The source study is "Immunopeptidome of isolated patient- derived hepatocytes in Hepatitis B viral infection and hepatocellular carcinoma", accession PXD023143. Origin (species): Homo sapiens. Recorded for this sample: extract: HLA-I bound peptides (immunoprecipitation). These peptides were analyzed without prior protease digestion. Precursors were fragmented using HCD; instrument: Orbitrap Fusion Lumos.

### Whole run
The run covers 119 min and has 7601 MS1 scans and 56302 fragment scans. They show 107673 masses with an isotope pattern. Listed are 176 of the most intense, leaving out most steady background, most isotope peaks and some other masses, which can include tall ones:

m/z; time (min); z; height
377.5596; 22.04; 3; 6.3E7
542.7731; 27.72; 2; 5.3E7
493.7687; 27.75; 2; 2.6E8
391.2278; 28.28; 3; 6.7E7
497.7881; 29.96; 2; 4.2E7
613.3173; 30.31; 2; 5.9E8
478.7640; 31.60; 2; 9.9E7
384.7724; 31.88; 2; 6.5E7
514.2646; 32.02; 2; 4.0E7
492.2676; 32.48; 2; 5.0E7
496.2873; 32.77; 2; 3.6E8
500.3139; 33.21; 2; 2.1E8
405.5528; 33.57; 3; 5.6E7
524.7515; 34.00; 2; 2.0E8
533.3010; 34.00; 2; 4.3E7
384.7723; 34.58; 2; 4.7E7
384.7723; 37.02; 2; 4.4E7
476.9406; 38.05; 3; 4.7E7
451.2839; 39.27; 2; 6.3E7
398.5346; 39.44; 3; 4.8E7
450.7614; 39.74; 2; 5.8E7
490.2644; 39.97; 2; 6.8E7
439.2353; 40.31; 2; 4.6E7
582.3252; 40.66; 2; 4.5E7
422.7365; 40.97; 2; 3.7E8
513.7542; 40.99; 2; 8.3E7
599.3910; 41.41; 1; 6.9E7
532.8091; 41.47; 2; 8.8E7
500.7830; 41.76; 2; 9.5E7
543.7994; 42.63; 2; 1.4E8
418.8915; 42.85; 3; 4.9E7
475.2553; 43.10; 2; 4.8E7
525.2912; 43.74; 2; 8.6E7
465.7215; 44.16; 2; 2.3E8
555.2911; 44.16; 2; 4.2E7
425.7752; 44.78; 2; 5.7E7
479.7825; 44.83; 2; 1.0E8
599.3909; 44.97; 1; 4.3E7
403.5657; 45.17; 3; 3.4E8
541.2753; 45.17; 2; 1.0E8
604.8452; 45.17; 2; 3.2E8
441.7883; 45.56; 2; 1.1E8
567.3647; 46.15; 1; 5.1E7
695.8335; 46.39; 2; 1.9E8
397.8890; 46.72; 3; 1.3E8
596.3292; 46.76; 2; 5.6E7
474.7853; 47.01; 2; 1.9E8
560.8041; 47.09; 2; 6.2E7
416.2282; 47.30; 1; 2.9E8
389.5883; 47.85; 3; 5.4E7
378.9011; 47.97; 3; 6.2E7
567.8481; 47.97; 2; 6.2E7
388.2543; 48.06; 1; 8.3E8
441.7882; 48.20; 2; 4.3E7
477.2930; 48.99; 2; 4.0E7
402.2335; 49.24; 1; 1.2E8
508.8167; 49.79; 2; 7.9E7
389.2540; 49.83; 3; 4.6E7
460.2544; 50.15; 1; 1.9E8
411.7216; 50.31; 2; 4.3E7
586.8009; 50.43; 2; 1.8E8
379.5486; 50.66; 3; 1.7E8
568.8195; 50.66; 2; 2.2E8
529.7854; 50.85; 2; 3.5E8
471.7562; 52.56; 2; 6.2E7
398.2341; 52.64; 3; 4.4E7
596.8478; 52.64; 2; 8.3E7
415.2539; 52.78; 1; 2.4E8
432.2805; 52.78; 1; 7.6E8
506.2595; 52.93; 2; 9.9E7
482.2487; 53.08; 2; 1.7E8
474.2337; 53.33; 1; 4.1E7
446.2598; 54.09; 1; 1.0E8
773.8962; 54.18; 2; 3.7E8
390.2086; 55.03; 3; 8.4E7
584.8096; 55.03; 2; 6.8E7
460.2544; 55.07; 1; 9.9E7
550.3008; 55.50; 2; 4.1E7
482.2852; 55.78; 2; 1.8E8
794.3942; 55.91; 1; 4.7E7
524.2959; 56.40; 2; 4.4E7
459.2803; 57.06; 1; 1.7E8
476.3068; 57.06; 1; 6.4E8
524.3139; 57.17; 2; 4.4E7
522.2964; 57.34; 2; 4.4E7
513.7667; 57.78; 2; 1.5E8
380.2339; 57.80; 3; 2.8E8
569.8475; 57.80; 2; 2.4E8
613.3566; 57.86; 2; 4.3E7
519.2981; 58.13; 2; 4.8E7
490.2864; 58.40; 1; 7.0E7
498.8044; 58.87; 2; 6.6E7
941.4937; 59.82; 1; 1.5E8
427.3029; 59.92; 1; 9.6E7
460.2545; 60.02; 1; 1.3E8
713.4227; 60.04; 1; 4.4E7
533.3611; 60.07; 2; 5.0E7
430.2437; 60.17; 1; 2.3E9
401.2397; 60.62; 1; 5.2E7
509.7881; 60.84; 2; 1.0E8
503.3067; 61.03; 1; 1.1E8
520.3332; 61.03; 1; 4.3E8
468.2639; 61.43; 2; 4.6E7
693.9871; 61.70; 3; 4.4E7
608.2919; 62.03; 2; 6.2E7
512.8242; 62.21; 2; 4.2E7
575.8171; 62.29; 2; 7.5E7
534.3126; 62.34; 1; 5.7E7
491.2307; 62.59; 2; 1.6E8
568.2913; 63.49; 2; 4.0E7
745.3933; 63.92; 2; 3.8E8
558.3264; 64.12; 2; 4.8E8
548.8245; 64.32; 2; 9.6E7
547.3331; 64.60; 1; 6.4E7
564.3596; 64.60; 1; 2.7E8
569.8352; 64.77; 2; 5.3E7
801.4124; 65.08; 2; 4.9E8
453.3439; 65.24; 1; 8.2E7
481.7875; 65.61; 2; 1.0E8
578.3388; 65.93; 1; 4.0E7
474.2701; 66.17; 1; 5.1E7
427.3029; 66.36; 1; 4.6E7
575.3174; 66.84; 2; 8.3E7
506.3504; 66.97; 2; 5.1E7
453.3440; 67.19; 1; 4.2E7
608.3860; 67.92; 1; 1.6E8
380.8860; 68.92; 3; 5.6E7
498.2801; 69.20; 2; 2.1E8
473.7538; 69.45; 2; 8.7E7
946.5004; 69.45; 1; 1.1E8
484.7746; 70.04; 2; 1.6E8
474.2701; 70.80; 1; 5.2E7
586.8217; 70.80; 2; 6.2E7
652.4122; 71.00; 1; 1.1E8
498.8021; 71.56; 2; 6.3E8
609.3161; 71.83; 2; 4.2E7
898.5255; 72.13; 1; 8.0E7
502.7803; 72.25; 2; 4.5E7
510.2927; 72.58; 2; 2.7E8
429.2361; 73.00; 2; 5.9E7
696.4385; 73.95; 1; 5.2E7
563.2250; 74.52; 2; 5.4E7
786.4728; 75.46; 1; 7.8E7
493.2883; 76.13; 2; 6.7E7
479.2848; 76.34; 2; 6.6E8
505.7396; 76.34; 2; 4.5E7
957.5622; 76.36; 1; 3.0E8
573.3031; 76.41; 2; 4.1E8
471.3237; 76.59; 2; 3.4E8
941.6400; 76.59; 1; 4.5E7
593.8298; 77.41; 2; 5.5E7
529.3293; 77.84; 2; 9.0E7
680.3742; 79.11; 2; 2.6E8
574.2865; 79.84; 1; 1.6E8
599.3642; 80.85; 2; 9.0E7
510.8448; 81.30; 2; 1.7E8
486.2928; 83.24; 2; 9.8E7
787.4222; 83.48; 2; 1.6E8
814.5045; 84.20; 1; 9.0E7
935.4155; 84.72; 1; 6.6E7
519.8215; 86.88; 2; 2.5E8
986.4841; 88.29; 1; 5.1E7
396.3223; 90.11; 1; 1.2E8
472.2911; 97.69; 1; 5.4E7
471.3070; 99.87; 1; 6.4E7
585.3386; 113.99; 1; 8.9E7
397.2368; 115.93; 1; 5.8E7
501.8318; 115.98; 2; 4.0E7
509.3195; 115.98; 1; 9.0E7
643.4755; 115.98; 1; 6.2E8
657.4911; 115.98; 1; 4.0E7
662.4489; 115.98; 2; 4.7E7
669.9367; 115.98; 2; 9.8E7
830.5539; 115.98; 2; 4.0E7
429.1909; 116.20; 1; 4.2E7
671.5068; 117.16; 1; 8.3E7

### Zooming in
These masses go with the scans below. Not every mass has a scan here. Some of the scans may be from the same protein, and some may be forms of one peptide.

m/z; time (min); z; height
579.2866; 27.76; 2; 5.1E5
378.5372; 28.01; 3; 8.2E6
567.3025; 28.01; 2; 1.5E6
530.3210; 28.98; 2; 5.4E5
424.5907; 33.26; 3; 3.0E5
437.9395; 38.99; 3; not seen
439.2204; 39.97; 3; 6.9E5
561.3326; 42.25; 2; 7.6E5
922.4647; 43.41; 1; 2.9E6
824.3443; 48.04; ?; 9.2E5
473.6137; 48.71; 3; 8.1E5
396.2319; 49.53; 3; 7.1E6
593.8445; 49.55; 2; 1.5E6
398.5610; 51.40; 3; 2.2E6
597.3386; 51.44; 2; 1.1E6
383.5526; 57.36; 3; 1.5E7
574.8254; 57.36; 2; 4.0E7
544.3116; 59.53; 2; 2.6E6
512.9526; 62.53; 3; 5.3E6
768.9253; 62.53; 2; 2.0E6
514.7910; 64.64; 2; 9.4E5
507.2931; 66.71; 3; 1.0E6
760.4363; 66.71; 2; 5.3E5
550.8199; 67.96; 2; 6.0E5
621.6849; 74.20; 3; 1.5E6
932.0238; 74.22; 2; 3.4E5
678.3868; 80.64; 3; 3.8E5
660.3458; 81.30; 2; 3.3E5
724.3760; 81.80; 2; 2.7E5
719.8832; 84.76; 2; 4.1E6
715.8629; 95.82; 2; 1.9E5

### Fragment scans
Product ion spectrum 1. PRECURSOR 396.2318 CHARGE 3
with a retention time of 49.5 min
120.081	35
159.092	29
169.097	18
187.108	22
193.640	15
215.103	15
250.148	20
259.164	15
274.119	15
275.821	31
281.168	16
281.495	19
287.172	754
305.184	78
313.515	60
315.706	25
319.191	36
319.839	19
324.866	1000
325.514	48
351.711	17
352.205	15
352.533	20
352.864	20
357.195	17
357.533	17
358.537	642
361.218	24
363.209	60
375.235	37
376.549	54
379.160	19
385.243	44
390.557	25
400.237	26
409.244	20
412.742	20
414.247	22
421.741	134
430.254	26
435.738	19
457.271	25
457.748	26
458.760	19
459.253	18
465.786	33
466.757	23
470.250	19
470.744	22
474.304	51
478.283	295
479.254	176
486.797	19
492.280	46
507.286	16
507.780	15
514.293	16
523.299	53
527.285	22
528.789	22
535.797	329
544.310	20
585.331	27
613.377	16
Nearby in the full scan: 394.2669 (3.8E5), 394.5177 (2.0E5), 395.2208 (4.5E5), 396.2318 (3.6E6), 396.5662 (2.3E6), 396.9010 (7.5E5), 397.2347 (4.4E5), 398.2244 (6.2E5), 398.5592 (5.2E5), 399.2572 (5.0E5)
Interpretation: VDWRRVSRL, probability 0.98
Protein: Src-like-adapter (SLA, Q13239)
Peak assignments: 324.87 (y7^3), 535.80 (y8-17^2), 478.28 (y7-17^2), 363.21 (y8^3), 474.30 (y4), 385.24 (y6-17^2), 375.24 (y3), 159.09 (immonium W), 315.71 (y5^2), 390.56 (prec-17^3), 187.11 (a2), 544.31 (y8^2), 486.80 (y7^2), 357.20 (b5^2), 613.38 (y5-17), 215.10 (b2)

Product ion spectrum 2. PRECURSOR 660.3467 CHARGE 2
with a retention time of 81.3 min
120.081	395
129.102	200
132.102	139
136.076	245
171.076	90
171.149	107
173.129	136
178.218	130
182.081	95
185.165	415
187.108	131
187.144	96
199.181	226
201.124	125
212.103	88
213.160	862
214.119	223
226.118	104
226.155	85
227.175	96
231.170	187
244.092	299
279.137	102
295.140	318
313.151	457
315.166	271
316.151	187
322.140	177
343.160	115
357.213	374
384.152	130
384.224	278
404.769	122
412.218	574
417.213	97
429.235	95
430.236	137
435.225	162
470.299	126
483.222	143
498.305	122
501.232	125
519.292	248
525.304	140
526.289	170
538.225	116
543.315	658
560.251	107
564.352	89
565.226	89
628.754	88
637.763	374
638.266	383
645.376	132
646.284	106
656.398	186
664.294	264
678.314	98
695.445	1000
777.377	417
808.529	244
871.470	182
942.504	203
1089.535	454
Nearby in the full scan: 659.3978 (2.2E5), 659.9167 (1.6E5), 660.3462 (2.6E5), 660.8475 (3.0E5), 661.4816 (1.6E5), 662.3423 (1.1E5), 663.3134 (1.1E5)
Interpretation: AGDVSAYIPTNVI, probability 0.99
Protein: ATP synthase F(1) complex subunit alpha, mitochondrial (ATP5F1A, P25705)
Peak assignments: 213.16 (y2-18), 543.32 (y5), 412.22 (int PTNV), 313.15 (int PTN), 777.38 (b8), 295.14 (int PTN-18), 244.09 (b3), 315.17 (a4), 664.29 (b7), 136.08 (immonium Y), 231.17 (y2), 656.40 (y6), 322.14 (int SAY), 526.29 (y5-17), 435.23 (int SAYI), 483.22 (b6-18), 525.30 (y5-18), 132.10 (y1), 501.23 (b6), 343.16 (b4), 646.28 (b7-18), 429.24 (y4-17)

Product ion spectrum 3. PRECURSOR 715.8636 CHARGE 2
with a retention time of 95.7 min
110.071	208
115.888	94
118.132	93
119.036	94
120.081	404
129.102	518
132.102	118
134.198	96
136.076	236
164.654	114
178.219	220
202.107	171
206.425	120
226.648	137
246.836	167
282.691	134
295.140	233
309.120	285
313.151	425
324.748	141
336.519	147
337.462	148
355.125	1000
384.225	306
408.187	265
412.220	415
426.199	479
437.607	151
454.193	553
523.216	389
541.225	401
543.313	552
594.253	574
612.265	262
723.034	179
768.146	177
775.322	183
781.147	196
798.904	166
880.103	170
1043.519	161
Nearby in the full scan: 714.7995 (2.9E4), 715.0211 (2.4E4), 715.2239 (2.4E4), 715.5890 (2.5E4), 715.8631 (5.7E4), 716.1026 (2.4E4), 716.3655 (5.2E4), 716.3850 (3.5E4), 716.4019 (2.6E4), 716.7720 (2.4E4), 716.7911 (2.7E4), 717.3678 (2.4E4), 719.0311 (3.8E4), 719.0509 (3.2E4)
Relative to scan 2, this peptide measures about 111.03 Da heavier. Shared peaks include scan 2's y1 and y5. Moved by the same mass: scan 2's b3 to 355.13 (b4 here), b4 to 454.19 (b5 here), b6 to 612.27 (b7 here), b7 to 775.32 (b8 here).
Interpretation: [-17.0265]-QAGDVSAYIPTNVI, probability 0.99
Protein: ATP synthase F(1) complex subunit alpha, mitochondrial (ATP5F1A, P25705)
Peak assignments: 355.13 (b4), 594.25 (b7-18), 454.19 (b5), 543.31 (y5), 426.20 (a5), 313.15 (int PTN), 412.22 (int PTNV), 541.23 (b6), 523.22 (b6-18), 612.27 (b7), 136.08 (immonium Y), 295.14 (int PTN-18), 775.32 (b8), 132.10 (y1)

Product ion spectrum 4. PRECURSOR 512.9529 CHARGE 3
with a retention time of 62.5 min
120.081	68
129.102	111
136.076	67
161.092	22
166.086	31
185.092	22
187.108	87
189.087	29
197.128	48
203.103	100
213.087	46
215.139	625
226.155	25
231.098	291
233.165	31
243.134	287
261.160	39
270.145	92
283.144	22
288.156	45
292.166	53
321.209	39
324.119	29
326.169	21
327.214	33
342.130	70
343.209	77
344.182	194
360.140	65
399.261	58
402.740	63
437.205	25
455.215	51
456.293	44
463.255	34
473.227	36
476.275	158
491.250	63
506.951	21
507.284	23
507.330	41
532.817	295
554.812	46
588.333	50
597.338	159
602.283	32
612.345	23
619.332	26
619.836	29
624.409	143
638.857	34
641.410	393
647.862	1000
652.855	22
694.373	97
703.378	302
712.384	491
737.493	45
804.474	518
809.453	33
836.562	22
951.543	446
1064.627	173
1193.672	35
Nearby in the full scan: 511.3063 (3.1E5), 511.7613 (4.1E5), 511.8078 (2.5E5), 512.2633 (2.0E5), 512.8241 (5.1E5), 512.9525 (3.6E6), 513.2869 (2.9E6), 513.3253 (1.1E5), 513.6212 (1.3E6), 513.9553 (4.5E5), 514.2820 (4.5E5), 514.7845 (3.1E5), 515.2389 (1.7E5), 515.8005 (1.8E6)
Interpretation: LETELFYKGIRPA, probability 0.99
Protein: ATP synthase F(1) complex subunit alpha, mitochondrial (ATP5F1A, P25705)
Peak assignments: 647.86 (y11^2), 215.14 (a2), 804.47 (y7), 712.38 (y12^2), 951.54 (y8), 641.41 (y6), 703.38 (y12-18^2), 532.82 (y9^2), 231.10 (int ET), 243.13 (b2), 344.18 (b3), 1064.63 (y9), 597.34 (y10^2), 476.28 (y8^2), 203.10 (int ET-28), 187.11 (y2), 343.21 (y3), 342.13 (int ETE-18), 120.08 (immonium F), 136.08 (immonium Y), 360.14 (int ETE), 402.74 (y7^2), 491.25 (int TELF), 292.17 (int YK), 455.22 (b4-18), 588.33 (y10-18^2), 213.09 (int ET-18), 456.29 (y4), 321.21 (y6^2), 261.16 (int LF), 473.23 (b4), 1193.67 (y10), 638.86 (y11-18^2), 327.21 (int GIR), 233.17 (int LF-28), 507.28 (prec-18^3 M+1), 326.17 (b3-18), 506.95 (prec-18^3)
Probably co-isolated: TSVLPKPALV, charge 2, m/z 512.82; its peaks: 189.09 (b2), 288.16 (b3), 399.26 (y4), 624.41 (y6), 737.49 (y7), 836.56 (y8)

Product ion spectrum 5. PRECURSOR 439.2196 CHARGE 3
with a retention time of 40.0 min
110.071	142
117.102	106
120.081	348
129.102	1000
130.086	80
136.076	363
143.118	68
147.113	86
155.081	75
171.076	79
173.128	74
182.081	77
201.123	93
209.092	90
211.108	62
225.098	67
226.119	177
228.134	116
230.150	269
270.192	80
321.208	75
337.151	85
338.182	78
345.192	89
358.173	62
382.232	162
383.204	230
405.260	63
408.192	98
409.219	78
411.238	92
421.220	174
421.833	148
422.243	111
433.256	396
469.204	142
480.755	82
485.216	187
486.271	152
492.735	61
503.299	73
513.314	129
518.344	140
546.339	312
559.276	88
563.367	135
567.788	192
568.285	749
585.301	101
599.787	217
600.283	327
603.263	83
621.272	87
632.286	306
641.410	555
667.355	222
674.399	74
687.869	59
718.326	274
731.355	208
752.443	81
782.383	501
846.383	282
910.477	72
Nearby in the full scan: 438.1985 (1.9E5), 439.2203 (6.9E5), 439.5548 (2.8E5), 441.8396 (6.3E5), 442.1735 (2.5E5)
Interpretation: VQNKDVFM[+15.9949]RY, probability 0.99
Protein: Cullin-5 (CUL5, Q93034)
Peak assignments: 568.29 (y4-64), 782.38 (y6-64), 136.08 (immonium Y), 120.08 (immonium F), 600.28 (y9-17^2), 632.29 (y4), 846.38 (y6), 667.36 (y5-64), 599.79 (y9-18^2), 731.36 (y5), 567.79 (b9^2), 485.22 (y3), 421.22 (y3-64), 228.13 (b2), 585.30 (b5), 559.28 (b9-17^2), 338.18 (y2), 182.08 (y1), 910.48 (y7-64), 358.17 (int NKD), 211.11 (b2-17)

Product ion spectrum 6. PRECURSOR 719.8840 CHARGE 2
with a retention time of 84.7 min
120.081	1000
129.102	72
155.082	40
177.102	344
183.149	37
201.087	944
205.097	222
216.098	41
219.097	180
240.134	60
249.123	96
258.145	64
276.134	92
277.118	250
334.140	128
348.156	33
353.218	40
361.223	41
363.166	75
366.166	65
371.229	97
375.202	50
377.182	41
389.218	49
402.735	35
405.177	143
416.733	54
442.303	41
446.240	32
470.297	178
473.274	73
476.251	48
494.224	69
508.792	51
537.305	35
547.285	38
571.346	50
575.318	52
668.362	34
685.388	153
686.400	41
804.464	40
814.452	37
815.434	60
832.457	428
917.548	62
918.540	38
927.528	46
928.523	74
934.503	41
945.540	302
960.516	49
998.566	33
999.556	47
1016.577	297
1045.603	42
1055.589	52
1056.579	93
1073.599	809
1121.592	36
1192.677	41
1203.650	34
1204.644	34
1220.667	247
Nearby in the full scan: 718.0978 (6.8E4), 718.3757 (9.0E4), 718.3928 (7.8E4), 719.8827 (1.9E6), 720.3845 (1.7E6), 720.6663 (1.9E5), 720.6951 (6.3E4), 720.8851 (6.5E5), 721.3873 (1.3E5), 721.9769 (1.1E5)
Interpretation: KEIVTNFLAGFEA, probability 0.99
Protein: ATP synthase F(1) complex subunit alpha, mitochondrial (ATP5F1A, P25705)
Peak assignments: 120.08 (immonium F), 201.09 (y2-18), 1073.60 (b10), 832.46 (b7), 177.10 (int GF-28), 945.54 (b8), 1016.58 (b9), 277.12 (int FE), 1220.67 (b11), 205.10 (int GF), 219.10 (y2), 470.30 (b4), 685.39 (b6), 405.18 (y4-18), 334.14 (int GFE), 371.23 (b3), 249.12 (int FE-28), 1056.58 (b10-17), 276.13 (int AGF), 363.17 (int TNF), 473.27 (b8^2), 494.22 (y5), 366.17 (y3), 258.15 (b2), 917.55 (a8), 815.43 (b7-17), 240.13 (b2-18), 416.73 (b7^2), 1055.59 (b10-18), 508.79 (b9^2), 375.20 (int NFL), 571.35 (b5), 389.22 (int FLAG), 476.25 (int TNFL), 999.56 (b9-17), 927.53 (b8-18), 1045.60 (a10), 1192.68 (a11), 216.10 (int TN), 442.30 (a4), 804.46 (a7), 353.22 (b3-18), 814.45 (b7-18), 537.31 (b10^2), 1204.64 (b11-17 M+1), 1203.65 (b11-17), 668.36 (b6-17), 998.57 (b9-18), 348.16 (y3-18), 446.24 (int NFLA)

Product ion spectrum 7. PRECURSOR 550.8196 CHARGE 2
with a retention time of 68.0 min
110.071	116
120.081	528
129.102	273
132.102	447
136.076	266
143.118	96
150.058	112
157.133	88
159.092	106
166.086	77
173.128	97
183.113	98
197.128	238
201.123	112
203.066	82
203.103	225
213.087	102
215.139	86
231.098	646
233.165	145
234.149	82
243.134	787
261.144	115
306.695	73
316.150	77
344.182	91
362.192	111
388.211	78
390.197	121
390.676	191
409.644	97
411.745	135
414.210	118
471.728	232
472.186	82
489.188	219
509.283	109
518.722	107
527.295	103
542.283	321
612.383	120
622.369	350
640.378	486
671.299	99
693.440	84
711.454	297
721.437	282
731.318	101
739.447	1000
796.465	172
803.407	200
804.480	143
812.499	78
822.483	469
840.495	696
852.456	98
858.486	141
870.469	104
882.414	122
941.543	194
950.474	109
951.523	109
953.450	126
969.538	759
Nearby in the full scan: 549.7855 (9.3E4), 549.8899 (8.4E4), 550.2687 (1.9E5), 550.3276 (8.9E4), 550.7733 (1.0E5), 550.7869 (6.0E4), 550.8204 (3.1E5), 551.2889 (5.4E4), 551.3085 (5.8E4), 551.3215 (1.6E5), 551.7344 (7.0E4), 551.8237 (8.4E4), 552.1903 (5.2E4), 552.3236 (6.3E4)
Interpretation: EQRLLVTEL, probability 0.99
Protein: HAUS augmin-like complex subunit 4 (HAUS4, Q9H6D7)
Peak assignments: 739.45 (b6), 243.13 (y2-18), 969.54 (b8), 840.50 (b7), 231.10 (int TE), 640.38 (b5), 822.48 (b7-18), 132.10 (y1), 622.37 (b5-18), 711.45 (a6), 721.44 (b6-18), 203.10 (int TE-28), 941.54 (a8), 411.75 (b7-18^2), 612.38 (a5), 414.21 (b3), 261.14 (y2), 201.12 (int VT), 362.19 (y3), 509.28 (b4-18), 951.52 (b8-18), 527.30 (b4), 213.09 (int TE-18), 183.11 (int VT-18), 173.13 (int VT-28), 344.18 (y3-18), 812.50 (a7)

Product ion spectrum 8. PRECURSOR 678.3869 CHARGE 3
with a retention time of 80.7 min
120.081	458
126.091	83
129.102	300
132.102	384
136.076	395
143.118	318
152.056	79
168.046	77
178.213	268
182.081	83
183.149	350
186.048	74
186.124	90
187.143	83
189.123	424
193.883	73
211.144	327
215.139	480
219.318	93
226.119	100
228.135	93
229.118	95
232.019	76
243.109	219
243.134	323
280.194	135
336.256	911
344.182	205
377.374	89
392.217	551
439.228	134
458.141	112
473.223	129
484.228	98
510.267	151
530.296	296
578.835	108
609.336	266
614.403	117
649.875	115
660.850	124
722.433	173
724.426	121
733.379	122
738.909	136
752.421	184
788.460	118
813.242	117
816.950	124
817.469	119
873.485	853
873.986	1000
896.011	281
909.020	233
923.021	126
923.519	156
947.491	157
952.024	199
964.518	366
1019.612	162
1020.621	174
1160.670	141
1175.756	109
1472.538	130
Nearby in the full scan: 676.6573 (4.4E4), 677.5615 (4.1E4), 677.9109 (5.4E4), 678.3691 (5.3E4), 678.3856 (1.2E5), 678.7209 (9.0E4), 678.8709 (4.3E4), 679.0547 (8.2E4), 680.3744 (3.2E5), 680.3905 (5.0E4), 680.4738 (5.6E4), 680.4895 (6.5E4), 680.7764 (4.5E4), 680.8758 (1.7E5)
Compared with scan 4, this peptide measures about 496.30 Da heavier. Shared peaks include that scan's b2, b3 and b4. Shifted by that mass, divided by the ion's charge: that scan's y8^2 to 724.43 (y13^2 here), y11^2 to 896.01 (y16^2 here).
Interpretation: LETELFYKGIRPAINVGL, probability 0.90
Protein: ATP synthase F(1) complex subunit alpha, mitochondrial (ATP5F1A, P25705)
Peak assignments: 873.99 (b15^2 M+1), 873.49 (b15^2), 215.14 (a2), 120.08 (immonium F), 189.12 (y2), 136.08 (immonium Y), 132.10 (y1), 243.13 (b2), 896.01 (y16^2), 344.18 (b3), 952.02 (y17-17^2), 923.52 (b16^2 M+1), 473.22 (b4), 923.02 (b16^2), 733.38 (b6), 724.43 (y13^2)

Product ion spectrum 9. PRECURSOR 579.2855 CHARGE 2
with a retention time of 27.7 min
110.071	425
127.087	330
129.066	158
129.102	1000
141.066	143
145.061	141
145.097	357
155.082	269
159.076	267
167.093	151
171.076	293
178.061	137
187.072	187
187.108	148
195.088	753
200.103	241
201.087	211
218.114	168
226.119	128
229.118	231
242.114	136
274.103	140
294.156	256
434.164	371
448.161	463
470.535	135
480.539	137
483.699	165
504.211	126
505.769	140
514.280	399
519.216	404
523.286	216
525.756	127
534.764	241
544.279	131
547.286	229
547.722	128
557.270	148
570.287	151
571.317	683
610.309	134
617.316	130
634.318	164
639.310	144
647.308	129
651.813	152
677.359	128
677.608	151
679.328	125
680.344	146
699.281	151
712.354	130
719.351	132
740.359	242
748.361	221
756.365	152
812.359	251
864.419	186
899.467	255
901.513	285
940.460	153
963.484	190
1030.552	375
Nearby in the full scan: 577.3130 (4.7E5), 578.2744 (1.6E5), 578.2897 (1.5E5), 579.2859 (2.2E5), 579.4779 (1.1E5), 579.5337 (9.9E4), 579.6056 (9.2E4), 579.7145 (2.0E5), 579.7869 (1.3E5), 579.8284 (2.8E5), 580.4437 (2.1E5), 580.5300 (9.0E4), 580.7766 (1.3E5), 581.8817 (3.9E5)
Interpretation: GHVEEM[+15.9949]LKQA, probability 0.99
Protein: Acyl-CoA synthetase short-chain family member 3, mitochondrial (ACSS3, Q9H6R3)
Peak assignments: 195.09 (b2), 110.07 (immonium H), 519.22 (int EEM[+15.9949]L), 294.16 (b3), 812.36 (b7), 200.10 (y2-18), 534.76 (b9^2), 547.29 (prec-64^2), 748.36 (b7-64), 201.09 (y2-17), 963.48 (y8), 864.42 (y7), 218.11 (y2), 940.46 (b8), 699.28 (b6), 167.09 (a2), 570.29 (prec-18^2), 525.76 (b9-18^2)

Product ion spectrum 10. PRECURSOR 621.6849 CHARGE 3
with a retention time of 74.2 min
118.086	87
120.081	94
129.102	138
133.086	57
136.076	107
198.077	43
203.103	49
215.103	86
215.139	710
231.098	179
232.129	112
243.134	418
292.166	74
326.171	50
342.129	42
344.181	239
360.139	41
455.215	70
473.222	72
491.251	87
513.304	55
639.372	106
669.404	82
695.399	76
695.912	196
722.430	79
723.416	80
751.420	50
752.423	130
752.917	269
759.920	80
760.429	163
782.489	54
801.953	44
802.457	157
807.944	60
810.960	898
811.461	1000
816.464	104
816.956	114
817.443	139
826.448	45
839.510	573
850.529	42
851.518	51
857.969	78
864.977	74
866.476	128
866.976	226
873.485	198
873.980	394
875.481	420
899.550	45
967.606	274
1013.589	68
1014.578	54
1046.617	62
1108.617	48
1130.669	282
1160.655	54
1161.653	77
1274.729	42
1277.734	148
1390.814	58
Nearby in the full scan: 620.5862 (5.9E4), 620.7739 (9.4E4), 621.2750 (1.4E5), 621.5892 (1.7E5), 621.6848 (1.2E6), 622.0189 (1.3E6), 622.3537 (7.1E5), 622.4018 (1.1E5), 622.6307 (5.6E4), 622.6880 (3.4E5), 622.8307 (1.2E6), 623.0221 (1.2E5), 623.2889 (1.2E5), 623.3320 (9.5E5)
Compared with scan 8, this peptide measures about 170.11 Da lighter. The peaks in common include that scan's b2, b3, b4 and b15^2. Moved by the same mass, divided by the ion's charge: scan 8's y13^2 to 639.37 (y11^2 here), y16^2 to 810.96 (y14^2 here).
Interpretation: LETELFYKGIRPAINV, probability 0.99
Protein: ATP synthase F(1) complex subunit alpha, mitochondrial (ATP5F1A, P25705)
Peak assignments: 811.46 (y14^2 M+1), 810.96 (y14^2), 215.14 (a2), 839.51 (y8), 875.48 (y15^2), 243.13 (b2), 873.98 (b15^2 M+1), 1130.67 (y10), 967.61 (y9), 344.18 (b3), 866.98 (y15-18^2 M+1), 873.49 (b15^2), 695.91 (y12^2), 231.10 (int ET), 760.43 (y13^2), 1277.73 (y11), 866.48 (y15-18^2), 232.13 (y2), 136.08 (immonium Y), 639.37 (y11^2), 816.46 (b14^2), 120.08 (immonium F), 118.09 (y1), 491.25 (int TELF), 215.10 (y2-17), 669.40 (y6), 759.92 (b13^2), 292.17 (int YK), 864.98 (b15-17^2), 473.22 (b4), 455.22 (b4-18), 807.94 (b14-17^2), 1390.81 (y12), 513.30 (y5), 782.49 (y7), 326.17 (b3-18), 203.10 (int ET-28), 801.95 (y14-18^2), 342.13 (int ETE-18), 360.14 (int ETE)

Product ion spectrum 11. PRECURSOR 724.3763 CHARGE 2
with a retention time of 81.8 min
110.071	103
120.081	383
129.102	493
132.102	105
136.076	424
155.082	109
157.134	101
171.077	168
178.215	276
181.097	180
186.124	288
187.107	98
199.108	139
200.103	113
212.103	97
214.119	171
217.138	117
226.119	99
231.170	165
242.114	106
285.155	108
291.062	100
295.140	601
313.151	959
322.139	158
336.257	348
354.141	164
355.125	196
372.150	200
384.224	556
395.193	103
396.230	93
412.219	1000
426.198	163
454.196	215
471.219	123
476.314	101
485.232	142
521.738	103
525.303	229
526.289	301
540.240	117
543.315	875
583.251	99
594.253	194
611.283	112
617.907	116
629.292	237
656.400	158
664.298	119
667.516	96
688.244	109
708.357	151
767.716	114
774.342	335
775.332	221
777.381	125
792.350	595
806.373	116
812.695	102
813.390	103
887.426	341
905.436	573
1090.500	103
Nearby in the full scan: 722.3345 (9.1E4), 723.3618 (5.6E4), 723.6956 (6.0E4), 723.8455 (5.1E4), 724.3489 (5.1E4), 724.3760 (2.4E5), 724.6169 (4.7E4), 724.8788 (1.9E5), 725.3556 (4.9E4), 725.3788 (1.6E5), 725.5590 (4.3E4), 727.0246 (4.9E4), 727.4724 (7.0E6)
Relative to scan 3, the neutral mass is about 17.03 Da heavier. Recurring here: that scan's y1 and y5. Shifted by that mass: scan 3's b4 to 372.15, b5 to 471.22, b7 to 629.29, b8 to 792.35.
Interpretation: QAGDVSAYIPTNVI, probability 0.99
Protein: ATP synthase F(1) complex subunit alpha, mitochondrial (ATP5F1A, P25705)
Peak assignments: 412.22 (int PTNV), 313.15 (int PTN), 543.32 (y5), 295.14 (int PTN-18), 792.35 (b8), 905.44 (b9), 136.08 (immonium Y), 887.43 (b9-18), 774.34 (b8-18), 526.29 (y5-17), 629.29 (b7), 525.30 (y5-18), 775.33 (b8-17), 454.20 (b5-17), 372.15 (b4), 355.13 (b4-17), 231.17 (y2), 354.14 (b4-18), 322.14 (int SAY), 656.40 (y6), 471.22 (b5), 540.24 (b6-18), 200.10 (b2), 611.28 (b7-18), 132.10 (y1)

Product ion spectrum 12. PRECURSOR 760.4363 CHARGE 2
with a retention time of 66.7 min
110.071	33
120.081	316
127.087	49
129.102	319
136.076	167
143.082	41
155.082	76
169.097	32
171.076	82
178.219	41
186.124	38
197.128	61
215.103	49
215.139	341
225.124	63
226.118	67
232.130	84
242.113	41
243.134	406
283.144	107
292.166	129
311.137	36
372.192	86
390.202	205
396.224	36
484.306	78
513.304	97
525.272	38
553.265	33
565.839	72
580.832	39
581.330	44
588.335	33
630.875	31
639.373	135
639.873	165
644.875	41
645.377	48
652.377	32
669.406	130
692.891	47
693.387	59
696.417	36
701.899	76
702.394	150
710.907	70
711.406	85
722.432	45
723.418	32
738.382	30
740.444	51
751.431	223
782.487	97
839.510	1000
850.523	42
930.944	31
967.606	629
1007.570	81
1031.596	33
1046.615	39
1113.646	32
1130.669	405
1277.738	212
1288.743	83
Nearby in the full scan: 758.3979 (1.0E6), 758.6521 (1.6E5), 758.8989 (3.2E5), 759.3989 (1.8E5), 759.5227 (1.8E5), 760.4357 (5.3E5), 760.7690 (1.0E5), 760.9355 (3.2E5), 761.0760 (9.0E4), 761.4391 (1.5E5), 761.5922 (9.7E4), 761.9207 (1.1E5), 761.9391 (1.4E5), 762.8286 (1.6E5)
Compared with scan 10, this peptide measures about 343.17 Da lighter. Shared peaks include that scan's y5, y6, y7, y8, y9, y10, y11 and y11^2. Moved by the same mass, divided by the ion's charge: scan 10's b13^2 to 588.34 (b10^2 here), b14^2 to 644.88 (b11^2 here), b15^2 to 701.90 (b12^2 here).
Interpretation: ELFYKGIRPAINV, probability 0.99
Protein: ATP synthase F(1) complex subunit alpha, mitochondrial (ATP5F1A, P25705)
Peak assignments: 839.51 (y8), 967.61 (y9), 243.13 (b2), 1130.67 (y10), 215.14 (a2), 120.08 (immonium F), 751.43 (prec-18^2), 1277.74 (y11), 390.20 (b3), 136.08 (immonium Y), 639.87 (y11^2 M+1), 639.37 (y11^2), 669.41 (y6), 292.17 (int YK), 283.14 (int FY-28), 782.49 (y7), 513.30 (y5), 372.19 (b3-18), 232.13 (y2), 1288.74 (b11), 1007.57 (b8), 484.31 (y9^2), 701.90 (b12^2), 565.84 (y10^2), 225.12 (b2-18), 693.39 (b12-17^2), 215.10 (y2-17), 645.38 (b11^2 M+1), 692.89 (b12-18^2), 644.88 (b11^2), 525.27 (a4), 186.12 (int KG), 396.22 (int PAIN), 311.14 (int FY), 553.27 (b4), 588.34 (b10^2), 652.38 (y6-17), 169.10 (int PA), 1113.65 (y10-17), 738.38 (b6)

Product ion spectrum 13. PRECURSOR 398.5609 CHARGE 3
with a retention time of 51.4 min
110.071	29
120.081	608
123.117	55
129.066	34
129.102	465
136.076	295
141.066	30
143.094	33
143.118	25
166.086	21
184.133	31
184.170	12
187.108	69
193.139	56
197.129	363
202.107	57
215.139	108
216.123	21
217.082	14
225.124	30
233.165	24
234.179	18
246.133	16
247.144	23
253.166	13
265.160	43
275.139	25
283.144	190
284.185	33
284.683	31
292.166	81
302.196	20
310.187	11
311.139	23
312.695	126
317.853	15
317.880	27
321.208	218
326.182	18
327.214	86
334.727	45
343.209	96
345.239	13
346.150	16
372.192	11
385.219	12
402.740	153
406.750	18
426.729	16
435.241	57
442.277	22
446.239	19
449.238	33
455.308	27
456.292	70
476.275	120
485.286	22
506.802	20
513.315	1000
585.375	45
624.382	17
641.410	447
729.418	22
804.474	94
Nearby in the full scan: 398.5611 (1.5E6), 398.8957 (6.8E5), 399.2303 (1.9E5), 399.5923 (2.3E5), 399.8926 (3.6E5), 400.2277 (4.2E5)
Against scan 12, the neutral mass is about 326.20 Da lighter. Shifted by that mass: that scan's y5 to 187.11 (y2 here), y6 to 343.21 (y3 here), y7 to 456.29 (y4 here), y8 to 513.32 (y5 here), y9 to 641.41 (y6 here).
Interpretation: ELFYKGIRPA, probability 0.99
Protein: ATP synthase F(1) complex subunit alpha, mitochondrial (ATP5F1A, P25705)
Peak assignments: 513.32 (y5), 120.08 (immonium F), 641.41 (y6), 136.08 (immonium Y), 321.21 (y6^2), 283.14 (int FY-28), 402.74 (y7^2), 312.70 (y6-17^2), 476.28 (y8^2), 215.14 (a2), 343.21 (y3), 804.47 (y7), 327.21 (int GIR), 292.17 (int YK), 456.29 (y4), 187.11 (y2), 225.12 (b2-18), 455.31 (int KGIR), 311.14 (int FY), 326.18 (y3-17), 624.38 (y6-17), 317.85 (y8^3), 372.19 (b3-18)

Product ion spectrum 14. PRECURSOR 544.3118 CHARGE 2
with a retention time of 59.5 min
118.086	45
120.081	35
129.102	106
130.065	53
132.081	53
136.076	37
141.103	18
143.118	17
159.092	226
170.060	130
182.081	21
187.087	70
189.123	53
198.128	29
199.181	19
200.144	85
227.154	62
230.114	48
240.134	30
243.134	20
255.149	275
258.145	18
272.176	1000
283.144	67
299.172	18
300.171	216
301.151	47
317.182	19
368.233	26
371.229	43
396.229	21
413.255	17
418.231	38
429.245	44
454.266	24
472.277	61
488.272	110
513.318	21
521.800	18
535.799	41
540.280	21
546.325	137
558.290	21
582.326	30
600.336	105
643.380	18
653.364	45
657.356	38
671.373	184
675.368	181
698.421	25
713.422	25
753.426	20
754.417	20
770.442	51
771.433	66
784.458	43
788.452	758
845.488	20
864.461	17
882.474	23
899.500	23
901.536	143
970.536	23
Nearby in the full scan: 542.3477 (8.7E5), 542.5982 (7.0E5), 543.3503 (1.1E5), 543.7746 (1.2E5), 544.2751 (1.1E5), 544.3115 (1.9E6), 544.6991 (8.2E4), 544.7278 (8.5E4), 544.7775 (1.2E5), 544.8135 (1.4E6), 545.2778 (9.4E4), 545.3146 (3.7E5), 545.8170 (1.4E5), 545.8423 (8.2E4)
Interpretation: WILEKTQAV, probability 0.99
Protein: Coagulation factor XI (F11, P03951)
Peak assignments: 272.18 (a2), 788.45 (y7), 159.09 (immonium W), 300.17 (b2), 675.37 (y6), 901.54 (y8), 546.33 (y5), 472.28 (int LEKT), 189.12 (y2), 770.44 (y7-18), 230.11 (int TQ), 301.15 (int TQA), 118.09 (y1), 653.36 (b5-17), 429.25 (int KTQA), 371.23 (int LEK), 535.80 (prec-17^2), 418.23 (y4), 657.36 (y6-18), 240.13 (int EK-18), 882.47 (b7-17), 899.50 (b7), 970.54 (b8), 243.13 (int LE), 754.42 (b6-17), 753.43 (b6-18), 317.18 (y3), 258.15 (int EK), 299.17 (y3-18), 413.26 (b3)

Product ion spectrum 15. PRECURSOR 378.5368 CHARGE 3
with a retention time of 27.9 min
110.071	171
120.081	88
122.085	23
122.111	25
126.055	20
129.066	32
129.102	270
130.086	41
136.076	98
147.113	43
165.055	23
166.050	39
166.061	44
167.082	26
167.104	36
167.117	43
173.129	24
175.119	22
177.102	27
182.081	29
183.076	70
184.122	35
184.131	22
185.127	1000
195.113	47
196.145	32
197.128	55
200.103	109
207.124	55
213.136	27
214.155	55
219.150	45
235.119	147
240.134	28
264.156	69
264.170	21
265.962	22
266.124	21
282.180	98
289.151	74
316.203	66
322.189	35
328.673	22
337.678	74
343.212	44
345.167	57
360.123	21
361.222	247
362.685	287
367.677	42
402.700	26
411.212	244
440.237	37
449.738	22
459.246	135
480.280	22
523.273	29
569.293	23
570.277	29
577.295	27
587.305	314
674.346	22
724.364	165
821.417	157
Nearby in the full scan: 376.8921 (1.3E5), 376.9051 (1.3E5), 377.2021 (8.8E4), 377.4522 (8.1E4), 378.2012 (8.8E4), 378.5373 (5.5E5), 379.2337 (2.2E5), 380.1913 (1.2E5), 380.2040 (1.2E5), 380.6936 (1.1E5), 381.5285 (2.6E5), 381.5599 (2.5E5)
Interpretation: AQIPHQHRF, probability 0.99
Protein: Hepatocyte growth factor-like protein (MST1, P26927)
Peak assignments: 587.31 (y4), 362.69 (y5^2), 411.21 (y6^2), 110.07 (immonium H), 724.36 (y5), 821.42 (y6), 459.25 (y3), 200.10 (b2), 120.08 (immonium F), 183.08 (b2-17), 322.19 (y2), 523.27 (y8-17^2), 570.28 (y4-17), 402.70 (y6-17^2), 569.29 (y4-18)

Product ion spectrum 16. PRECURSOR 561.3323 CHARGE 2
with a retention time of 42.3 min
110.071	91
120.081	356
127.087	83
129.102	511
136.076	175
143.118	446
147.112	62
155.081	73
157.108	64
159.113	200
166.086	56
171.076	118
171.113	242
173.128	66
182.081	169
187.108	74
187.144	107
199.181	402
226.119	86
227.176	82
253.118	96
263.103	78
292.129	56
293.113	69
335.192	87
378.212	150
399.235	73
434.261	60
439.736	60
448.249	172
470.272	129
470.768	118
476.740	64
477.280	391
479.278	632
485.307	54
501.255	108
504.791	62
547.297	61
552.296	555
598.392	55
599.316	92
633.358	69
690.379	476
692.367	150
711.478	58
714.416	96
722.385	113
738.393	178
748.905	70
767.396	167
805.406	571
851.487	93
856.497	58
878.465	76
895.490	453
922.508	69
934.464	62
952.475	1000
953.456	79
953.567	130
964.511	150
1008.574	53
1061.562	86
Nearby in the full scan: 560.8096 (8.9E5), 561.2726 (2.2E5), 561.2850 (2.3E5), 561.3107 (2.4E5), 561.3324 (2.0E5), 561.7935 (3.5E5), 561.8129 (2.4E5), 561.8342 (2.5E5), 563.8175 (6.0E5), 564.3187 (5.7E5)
Interpretation: LLKDKITQY, probability 0.99
Protein: Eukaryotic translation initiation factor 3 subunit J (EIF3J, O75822)
Peak assignments: 895.49 (y7), 199.18 (a2), 136.08 (immonium Y), 448.25 (y7^2), 182.08 (y1), 767.40 (y6), 227.18 (b2), 878.47 (y7-17), 293.11 (y2-17), 504.79 (y8^2), 439.74 (y7-17^2), 711.48 (b6), 292.13 (y2-18), 598.39 (b5), 1008.57 (y8)

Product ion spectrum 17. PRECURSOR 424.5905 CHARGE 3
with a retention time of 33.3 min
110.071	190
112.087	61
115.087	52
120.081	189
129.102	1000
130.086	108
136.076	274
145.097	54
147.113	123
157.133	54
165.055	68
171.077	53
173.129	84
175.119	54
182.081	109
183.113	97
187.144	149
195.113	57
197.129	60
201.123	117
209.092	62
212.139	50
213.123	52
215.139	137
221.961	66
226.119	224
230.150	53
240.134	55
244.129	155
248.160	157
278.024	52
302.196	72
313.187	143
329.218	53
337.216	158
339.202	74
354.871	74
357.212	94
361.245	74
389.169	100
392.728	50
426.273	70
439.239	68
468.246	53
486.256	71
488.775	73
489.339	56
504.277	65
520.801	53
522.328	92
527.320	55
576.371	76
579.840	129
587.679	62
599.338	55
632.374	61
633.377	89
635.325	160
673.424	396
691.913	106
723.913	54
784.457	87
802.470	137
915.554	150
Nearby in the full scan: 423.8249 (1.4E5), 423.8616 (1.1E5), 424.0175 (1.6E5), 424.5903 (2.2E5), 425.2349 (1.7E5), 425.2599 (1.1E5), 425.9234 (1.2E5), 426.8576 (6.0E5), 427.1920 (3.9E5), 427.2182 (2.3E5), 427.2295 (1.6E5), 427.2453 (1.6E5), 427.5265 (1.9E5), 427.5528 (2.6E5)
Interpretation: LDKLEPSKITK, probability 0.99
Protein: ATP synthase F(1) complex subunit alpha, mitochondrial (ATP5F1A, P25705)
Peak assignments: 129.10 (y1-18), 673.42 (y6), 337.22 (y6^2), 248.16 (y2), 915.55 (y8), 313.19 (int PSK), 802.47 (y7), 579.84 (y10^2), 147.11 (y1), 201.12 (a2), 130.09 (y1-17), 357.21 (b3), 522.33 (y9^2), 784.46 (y7-18), 576.37 (y5), 339.20 (b3-18), 361.25 (y3), 486.26 (int DKLE), 426.27 (int PSKI), 489.34 (y4), 599.34 (b5), 527.32 (int PSKIT), 230.15 (y2-18), 329.22 (a3), 392.73 (y7-18^2)

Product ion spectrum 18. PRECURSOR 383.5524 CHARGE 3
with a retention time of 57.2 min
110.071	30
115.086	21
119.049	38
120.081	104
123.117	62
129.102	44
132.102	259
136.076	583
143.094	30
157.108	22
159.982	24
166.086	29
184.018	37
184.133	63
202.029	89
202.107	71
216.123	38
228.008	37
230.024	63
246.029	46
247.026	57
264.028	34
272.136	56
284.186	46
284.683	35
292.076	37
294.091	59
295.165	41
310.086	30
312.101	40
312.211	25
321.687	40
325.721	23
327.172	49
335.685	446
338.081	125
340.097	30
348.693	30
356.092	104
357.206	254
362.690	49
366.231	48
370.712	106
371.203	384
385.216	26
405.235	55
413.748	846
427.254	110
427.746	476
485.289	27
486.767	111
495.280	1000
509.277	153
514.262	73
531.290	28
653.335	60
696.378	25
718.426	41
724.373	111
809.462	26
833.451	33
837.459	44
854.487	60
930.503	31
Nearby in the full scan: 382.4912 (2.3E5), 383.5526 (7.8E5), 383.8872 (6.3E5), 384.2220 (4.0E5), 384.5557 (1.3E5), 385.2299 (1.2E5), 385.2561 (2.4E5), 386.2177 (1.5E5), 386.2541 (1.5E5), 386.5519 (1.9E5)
Interpretation: RDLERALYL, probability 0.99
Protein: Antigen peptide transporter 2 (TAP2, Q03519)
Peak assignments: 136.08 (immonium Y), 427.75 (b7^2), 335.69 (b5^2), 371.20 (b6^2), 132.10 (y1), 509.28 (b8^2), 724.37 (b6-17), 514.26 (b4), 653.34 (b5-17), 854.49 (b7), 272.14 (b2), 327.17 (b5-17^2), 362.69 (b6-17^2), 837.46 (b7-17), 295.17 (y2), 385.22 (b3)

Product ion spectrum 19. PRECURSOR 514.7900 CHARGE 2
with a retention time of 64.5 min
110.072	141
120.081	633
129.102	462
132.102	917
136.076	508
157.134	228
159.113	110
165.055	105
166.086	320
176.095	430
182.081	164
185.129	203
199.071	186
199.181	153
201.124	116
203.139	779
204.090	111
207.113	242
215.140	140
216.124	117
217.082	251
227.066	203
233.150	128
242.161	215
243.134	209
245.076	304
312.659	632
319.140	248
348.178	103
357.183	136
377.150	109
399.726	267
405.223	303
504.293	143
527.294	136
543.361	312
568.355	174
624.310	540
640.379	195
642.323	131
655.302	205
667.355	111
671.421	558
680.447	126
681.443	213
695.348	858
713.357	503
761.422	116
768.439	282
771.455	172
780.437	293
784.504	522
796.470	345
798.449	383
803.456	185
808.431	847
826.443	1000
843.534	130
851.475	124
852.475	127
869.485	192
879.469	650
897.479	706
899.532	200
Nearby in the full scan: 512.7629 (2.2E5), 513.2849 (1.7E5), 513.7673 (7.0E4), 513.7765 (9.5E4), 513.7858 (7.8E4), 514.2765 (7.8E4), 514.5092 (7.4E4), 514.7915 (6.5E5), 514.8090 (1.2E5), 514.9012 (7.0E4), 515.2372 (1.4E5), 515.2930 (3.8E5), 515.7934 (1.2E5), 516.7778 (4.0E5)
Interpretation: EDLQRALAL, probability 0.99
Protein: Ataxin-3 (ATXN3, P54252)
Peak assignments: 826.44 (b7), 132.10 (y1), 695.35 (b6-18), 808.43 (b7-18), 203.14 (y2), 897.48 (b8), 879.47 (b8-18), 312.66 (b5-18^2), 671.42 (y6), 624.31 (b5-18), 784.50 (y7), 713.36 (b6), 798.45 (a7), 543.36 (y5), 245.08 (b2), 217.08 (a2), 185.13 (y2-18), 227.07 (b2-18), 899.53 (y8), 869.49 (a8), 357.18 (b6^2), 642.32 (b5), 348.18 (b6-18^2)

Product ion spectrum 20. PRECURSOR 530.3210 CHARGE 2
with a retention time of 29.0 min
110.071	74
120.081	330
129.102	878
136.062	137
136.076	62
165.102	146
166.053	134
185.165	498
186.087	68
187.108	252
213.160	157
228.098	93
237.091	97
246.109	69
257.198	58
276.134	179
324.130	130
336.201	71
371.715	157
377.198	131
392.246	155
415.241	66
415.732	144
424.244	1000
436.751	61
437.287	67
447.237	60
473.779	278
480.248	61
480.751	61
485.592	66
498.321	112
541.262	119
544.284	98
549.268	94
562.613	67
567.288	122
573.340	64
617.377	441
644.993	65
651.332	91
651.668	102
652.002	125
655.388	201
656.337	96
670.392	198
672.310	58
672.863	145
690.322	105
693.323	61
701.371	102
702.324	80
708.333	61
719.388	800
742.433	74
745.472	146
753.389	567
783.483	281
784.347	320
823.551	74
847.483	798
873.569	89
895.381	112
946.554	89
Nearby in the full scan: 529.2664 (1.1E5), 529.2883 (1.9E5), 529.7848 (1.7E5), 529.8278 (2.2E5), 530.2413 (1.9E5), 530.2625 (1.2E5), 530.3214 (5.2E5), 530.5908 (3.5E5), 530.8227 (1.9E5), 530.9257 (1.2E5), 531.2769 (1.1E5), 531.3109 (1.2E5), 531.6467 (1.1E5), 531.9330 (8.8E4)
Interpretation: IVKGGRIVAM[+15.9949], probability 0.99
Protein: Dihydropyrimidine dehydrogenase [NADP(+)] (DPYD, Q12882)
Peak assignments: 424.24 (y8^2), 719.39 (y7), 847.48 (y8), 185.17 (a2), 783.48 (y8-64), 473.78 (y9^2), 655.39 (y7-64), 213.16 (b2), 392.25 (y8-64^2), 415.73 (y8-17^2), 166.05 (y1), 498.32 (prec-64^2), 237.09 (y2), 946.55 (y9), 823.55 (b8), 437.29 (b5-18)

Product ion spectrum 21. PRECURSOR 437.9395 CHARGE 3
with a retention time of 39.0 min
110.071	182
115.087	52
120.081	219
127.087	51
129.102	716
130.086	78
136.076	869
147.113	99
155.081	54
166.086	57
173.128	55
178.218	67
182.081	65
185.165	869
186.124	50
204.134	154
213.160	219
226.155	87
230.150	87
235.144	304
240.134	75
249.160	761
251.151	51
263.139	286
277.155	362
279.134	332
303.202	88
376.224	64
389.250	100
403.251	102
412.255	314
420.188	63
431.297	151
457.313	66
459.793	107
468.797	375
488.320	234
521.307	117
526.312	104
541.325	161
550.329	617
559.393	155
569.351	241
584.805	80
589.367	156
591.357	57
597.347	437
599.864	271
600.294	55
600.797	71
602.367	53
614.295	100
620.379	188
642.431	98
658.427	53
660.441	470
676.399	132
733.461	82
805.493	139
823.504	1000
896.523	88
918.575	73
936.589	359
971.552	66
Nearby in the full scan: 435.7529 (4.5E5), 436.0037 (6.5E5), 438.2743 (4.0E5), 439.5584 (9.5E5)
Interpretation: IVYLYTKKVGK, probability 0.99
Protein: Large ribosomal subunit protein eL34 (RPL34, P49207)
Peak assignments: 823.50 (y7), 136.08 (immonium Y), 185.17 (a2), 249.16 (int YL-28), 129.10 (y1-18), 550.33 (y9^2), 660.44 (y6), 468.80 (y8^2), 277.16 (int YL), 936.59 (y8), 412.26 (y7^2), 235.14 (int VY-28), 263.14 (int VY), 599.86 (y10^2), 213.16 (b2), 541.33 (y9-18^2), 559.39 (y5), 204.13 (y2), 431.30 (y4), 805.49 (y7-18), 521.31 (int YTKK), 459.79 (y8-18^2), 403.25 (y7-18^2), 147.11 (y1), 642.43 (y6-18), 303.20 (y3), 230.15 (int TK), 130.09 (y1-17), 918.58 (y8-18), 457.31 (int TKKV), 376.22 (b3), 186.12 (y2-18)
Probably co-isolated: AQHLGESTVRTI, charge 3, m/z 437.91; its peaks: 389.25 (y3), 488.32 (y4), 589.37 (y5), 676.40 (y6)

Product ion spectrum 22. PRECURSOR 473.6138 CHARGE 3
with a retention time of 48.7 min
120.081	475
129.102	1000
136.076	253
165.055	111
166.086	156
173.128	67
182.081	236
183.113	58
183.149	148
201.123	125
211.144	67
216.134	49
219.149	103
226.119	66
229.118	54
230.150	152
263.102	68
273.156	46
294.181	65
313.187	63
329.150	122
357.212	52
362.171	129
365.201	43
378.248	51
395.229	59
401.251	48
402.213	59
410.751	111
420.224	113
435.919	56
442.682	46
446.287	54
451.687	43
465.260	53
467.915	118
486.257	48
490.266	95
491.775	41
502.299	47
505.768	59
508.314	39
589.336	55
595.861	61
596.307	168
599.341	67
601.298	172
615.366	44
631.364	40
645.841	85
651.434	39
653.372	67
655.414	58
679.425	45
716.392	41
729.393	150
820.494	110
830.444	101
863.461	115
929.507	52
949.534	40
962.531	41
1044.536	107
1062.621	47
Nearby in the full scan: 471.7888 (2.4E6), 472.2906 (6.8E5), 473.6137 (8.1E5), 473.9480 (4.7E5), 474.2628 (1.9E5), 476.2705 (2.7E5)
Compared with scan 17, this peptide measures about 147.07 Da heavier. Recurring here: scan 17's b3 and b5. Moved by the same mass, divided by the ion's charge: scan 17's y1 to 294.18 (y2 here), y2 to 395.23 (y3 here), y3 to 508.31 (y4 here), y6 to 820.49 (y7 here), y6^2 to 410.75 (y7^2 here).
Interpretation: LDKLEPSKITKF, probability 0.99
Protein: ATP synthase F(1) complex subunit alpha, mitochondrial (ATP5F1A, P25705)
Peak assignments: 120.08 (immonium F), 166.09 (y1), 201.12 (a2), 410.75 (y7^2), 820.49 (y7), 599.34 (b5), 653.37 (y11^2), 294.18 (y2), 313.19 (int PSK), 595.86 (y10^2), 395.23 (y3), 655.41 (int PSKITK), 435.92 (y11^3), 229.12 (b2), 357.21 (b3), 486.26 (int DKLE), 1062.62 (y9), 949.53 (y8), 508.31 (y4)
Probably co-isolated: KVFDVTKGSKFY, charge 3, m/z 473.59; its peaks: 182.08 (y1), 329.15 (y2), 490.27 (b4), 589.34 (b5), 601.30 (y5), 729.39 (y6), 830.44 (y7), 929.51 (y8), 962.53 (b9), 1044.54 (y9)

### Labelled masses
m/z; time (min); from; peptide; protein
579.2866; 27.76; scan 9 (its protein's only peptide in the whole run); GHVEEM[+15.9949]LKQA; ACSS3 (rests on one peptide)
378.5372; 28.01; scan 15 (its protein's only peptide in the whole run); AQIPHQHRF; MST1 (rests on one peptide)
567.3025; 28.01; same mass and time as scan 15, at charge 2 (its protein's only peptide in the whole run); AQIPHQHRF; MST1 (rests on one peptide)
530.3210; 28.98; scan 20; IVKGGRIVAM[+15.9949]; DPYD
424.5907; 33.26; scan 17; LDKLEPSKITK; ATP5F1A
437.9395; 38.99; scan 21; IVYLYTKKVGK; RPL34
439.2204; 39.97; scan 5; VQNKDVFM[+15.9949]RY; CUL5
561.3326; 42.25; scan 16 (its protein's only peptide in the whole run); LLKDKITQY; EIF3J (rests on one peptide)
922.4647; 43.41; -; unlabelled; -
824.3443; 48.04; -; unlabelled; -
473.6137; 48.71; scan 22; LDKLEPSKITKF; ATP5F1A
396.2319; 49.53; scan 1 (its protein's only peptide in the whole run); VDWRRVSRL; SLA (rests on one peptide)
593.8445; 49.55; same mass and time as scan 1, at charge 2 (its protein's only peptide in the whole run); VDWRRVSRL; SLA (rests on one peptide)
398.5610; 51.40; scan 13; ELFYKGIRPA; ATP5F1A
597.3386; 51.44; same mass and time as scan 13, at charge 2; ELFYKGIRPA; ATP5F1A
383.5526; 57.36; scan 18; RDLERALYL; TAP2
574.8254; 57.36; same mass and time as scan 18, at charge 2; RDLERALYL; TAP2
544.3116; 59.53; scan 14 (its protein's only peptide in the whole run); WILEKTQAV; F11 (rests on one peptide)
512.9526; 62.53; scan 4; LETELFYKGIRPA; ATP5F1A
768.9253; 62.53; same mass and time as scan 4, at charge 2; LETELFYKGIRPA; ATP5F1A
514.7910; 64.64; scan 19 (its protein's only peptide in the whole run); EDLQRALAL; ATXN3 (rests on one peptide)
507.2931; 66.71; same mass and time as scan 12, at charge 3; ELFYKGIRPAINV; ATP5F1A
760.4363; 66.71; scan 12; ELFYKGIRPAINV; ATP5F1A
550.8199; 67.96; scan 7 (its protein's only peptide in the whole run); EQRLLVTEL; HAUS4 (rests on one peptide)
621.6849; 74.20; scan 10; LETELFYKGIRPAINV; ATP5F1A
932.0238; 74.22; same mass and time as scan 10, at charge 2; LETELFYKGIRPAINV; ATP5F1A
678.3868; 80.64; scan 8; LETELFYKGIRPAINVGL; ATP5F1A
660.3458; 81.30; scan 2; AGDVSAYIPTNVI; ATP5F1A
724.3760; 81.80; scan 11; QAGDVSAYIPTNVI; ATP5F1A
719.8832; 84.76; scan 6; KEIVTNFLAGFEA; ATP5F1A
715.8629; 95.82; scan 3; [-17.0265]-QAGDVSAYIPTNVI; ATP5F1A

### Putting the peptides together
- Scans 2, 3, 4, 6, 8, 10, 11, 12, 13, 17 and 22: 10 peptides of ATP synthase F(1) complex subunit alpha, mitochondrial (ATP5F1A, P25705). These scans cover residues 373-386, 395-412, 496-507 and 541-553 of its 553 residues.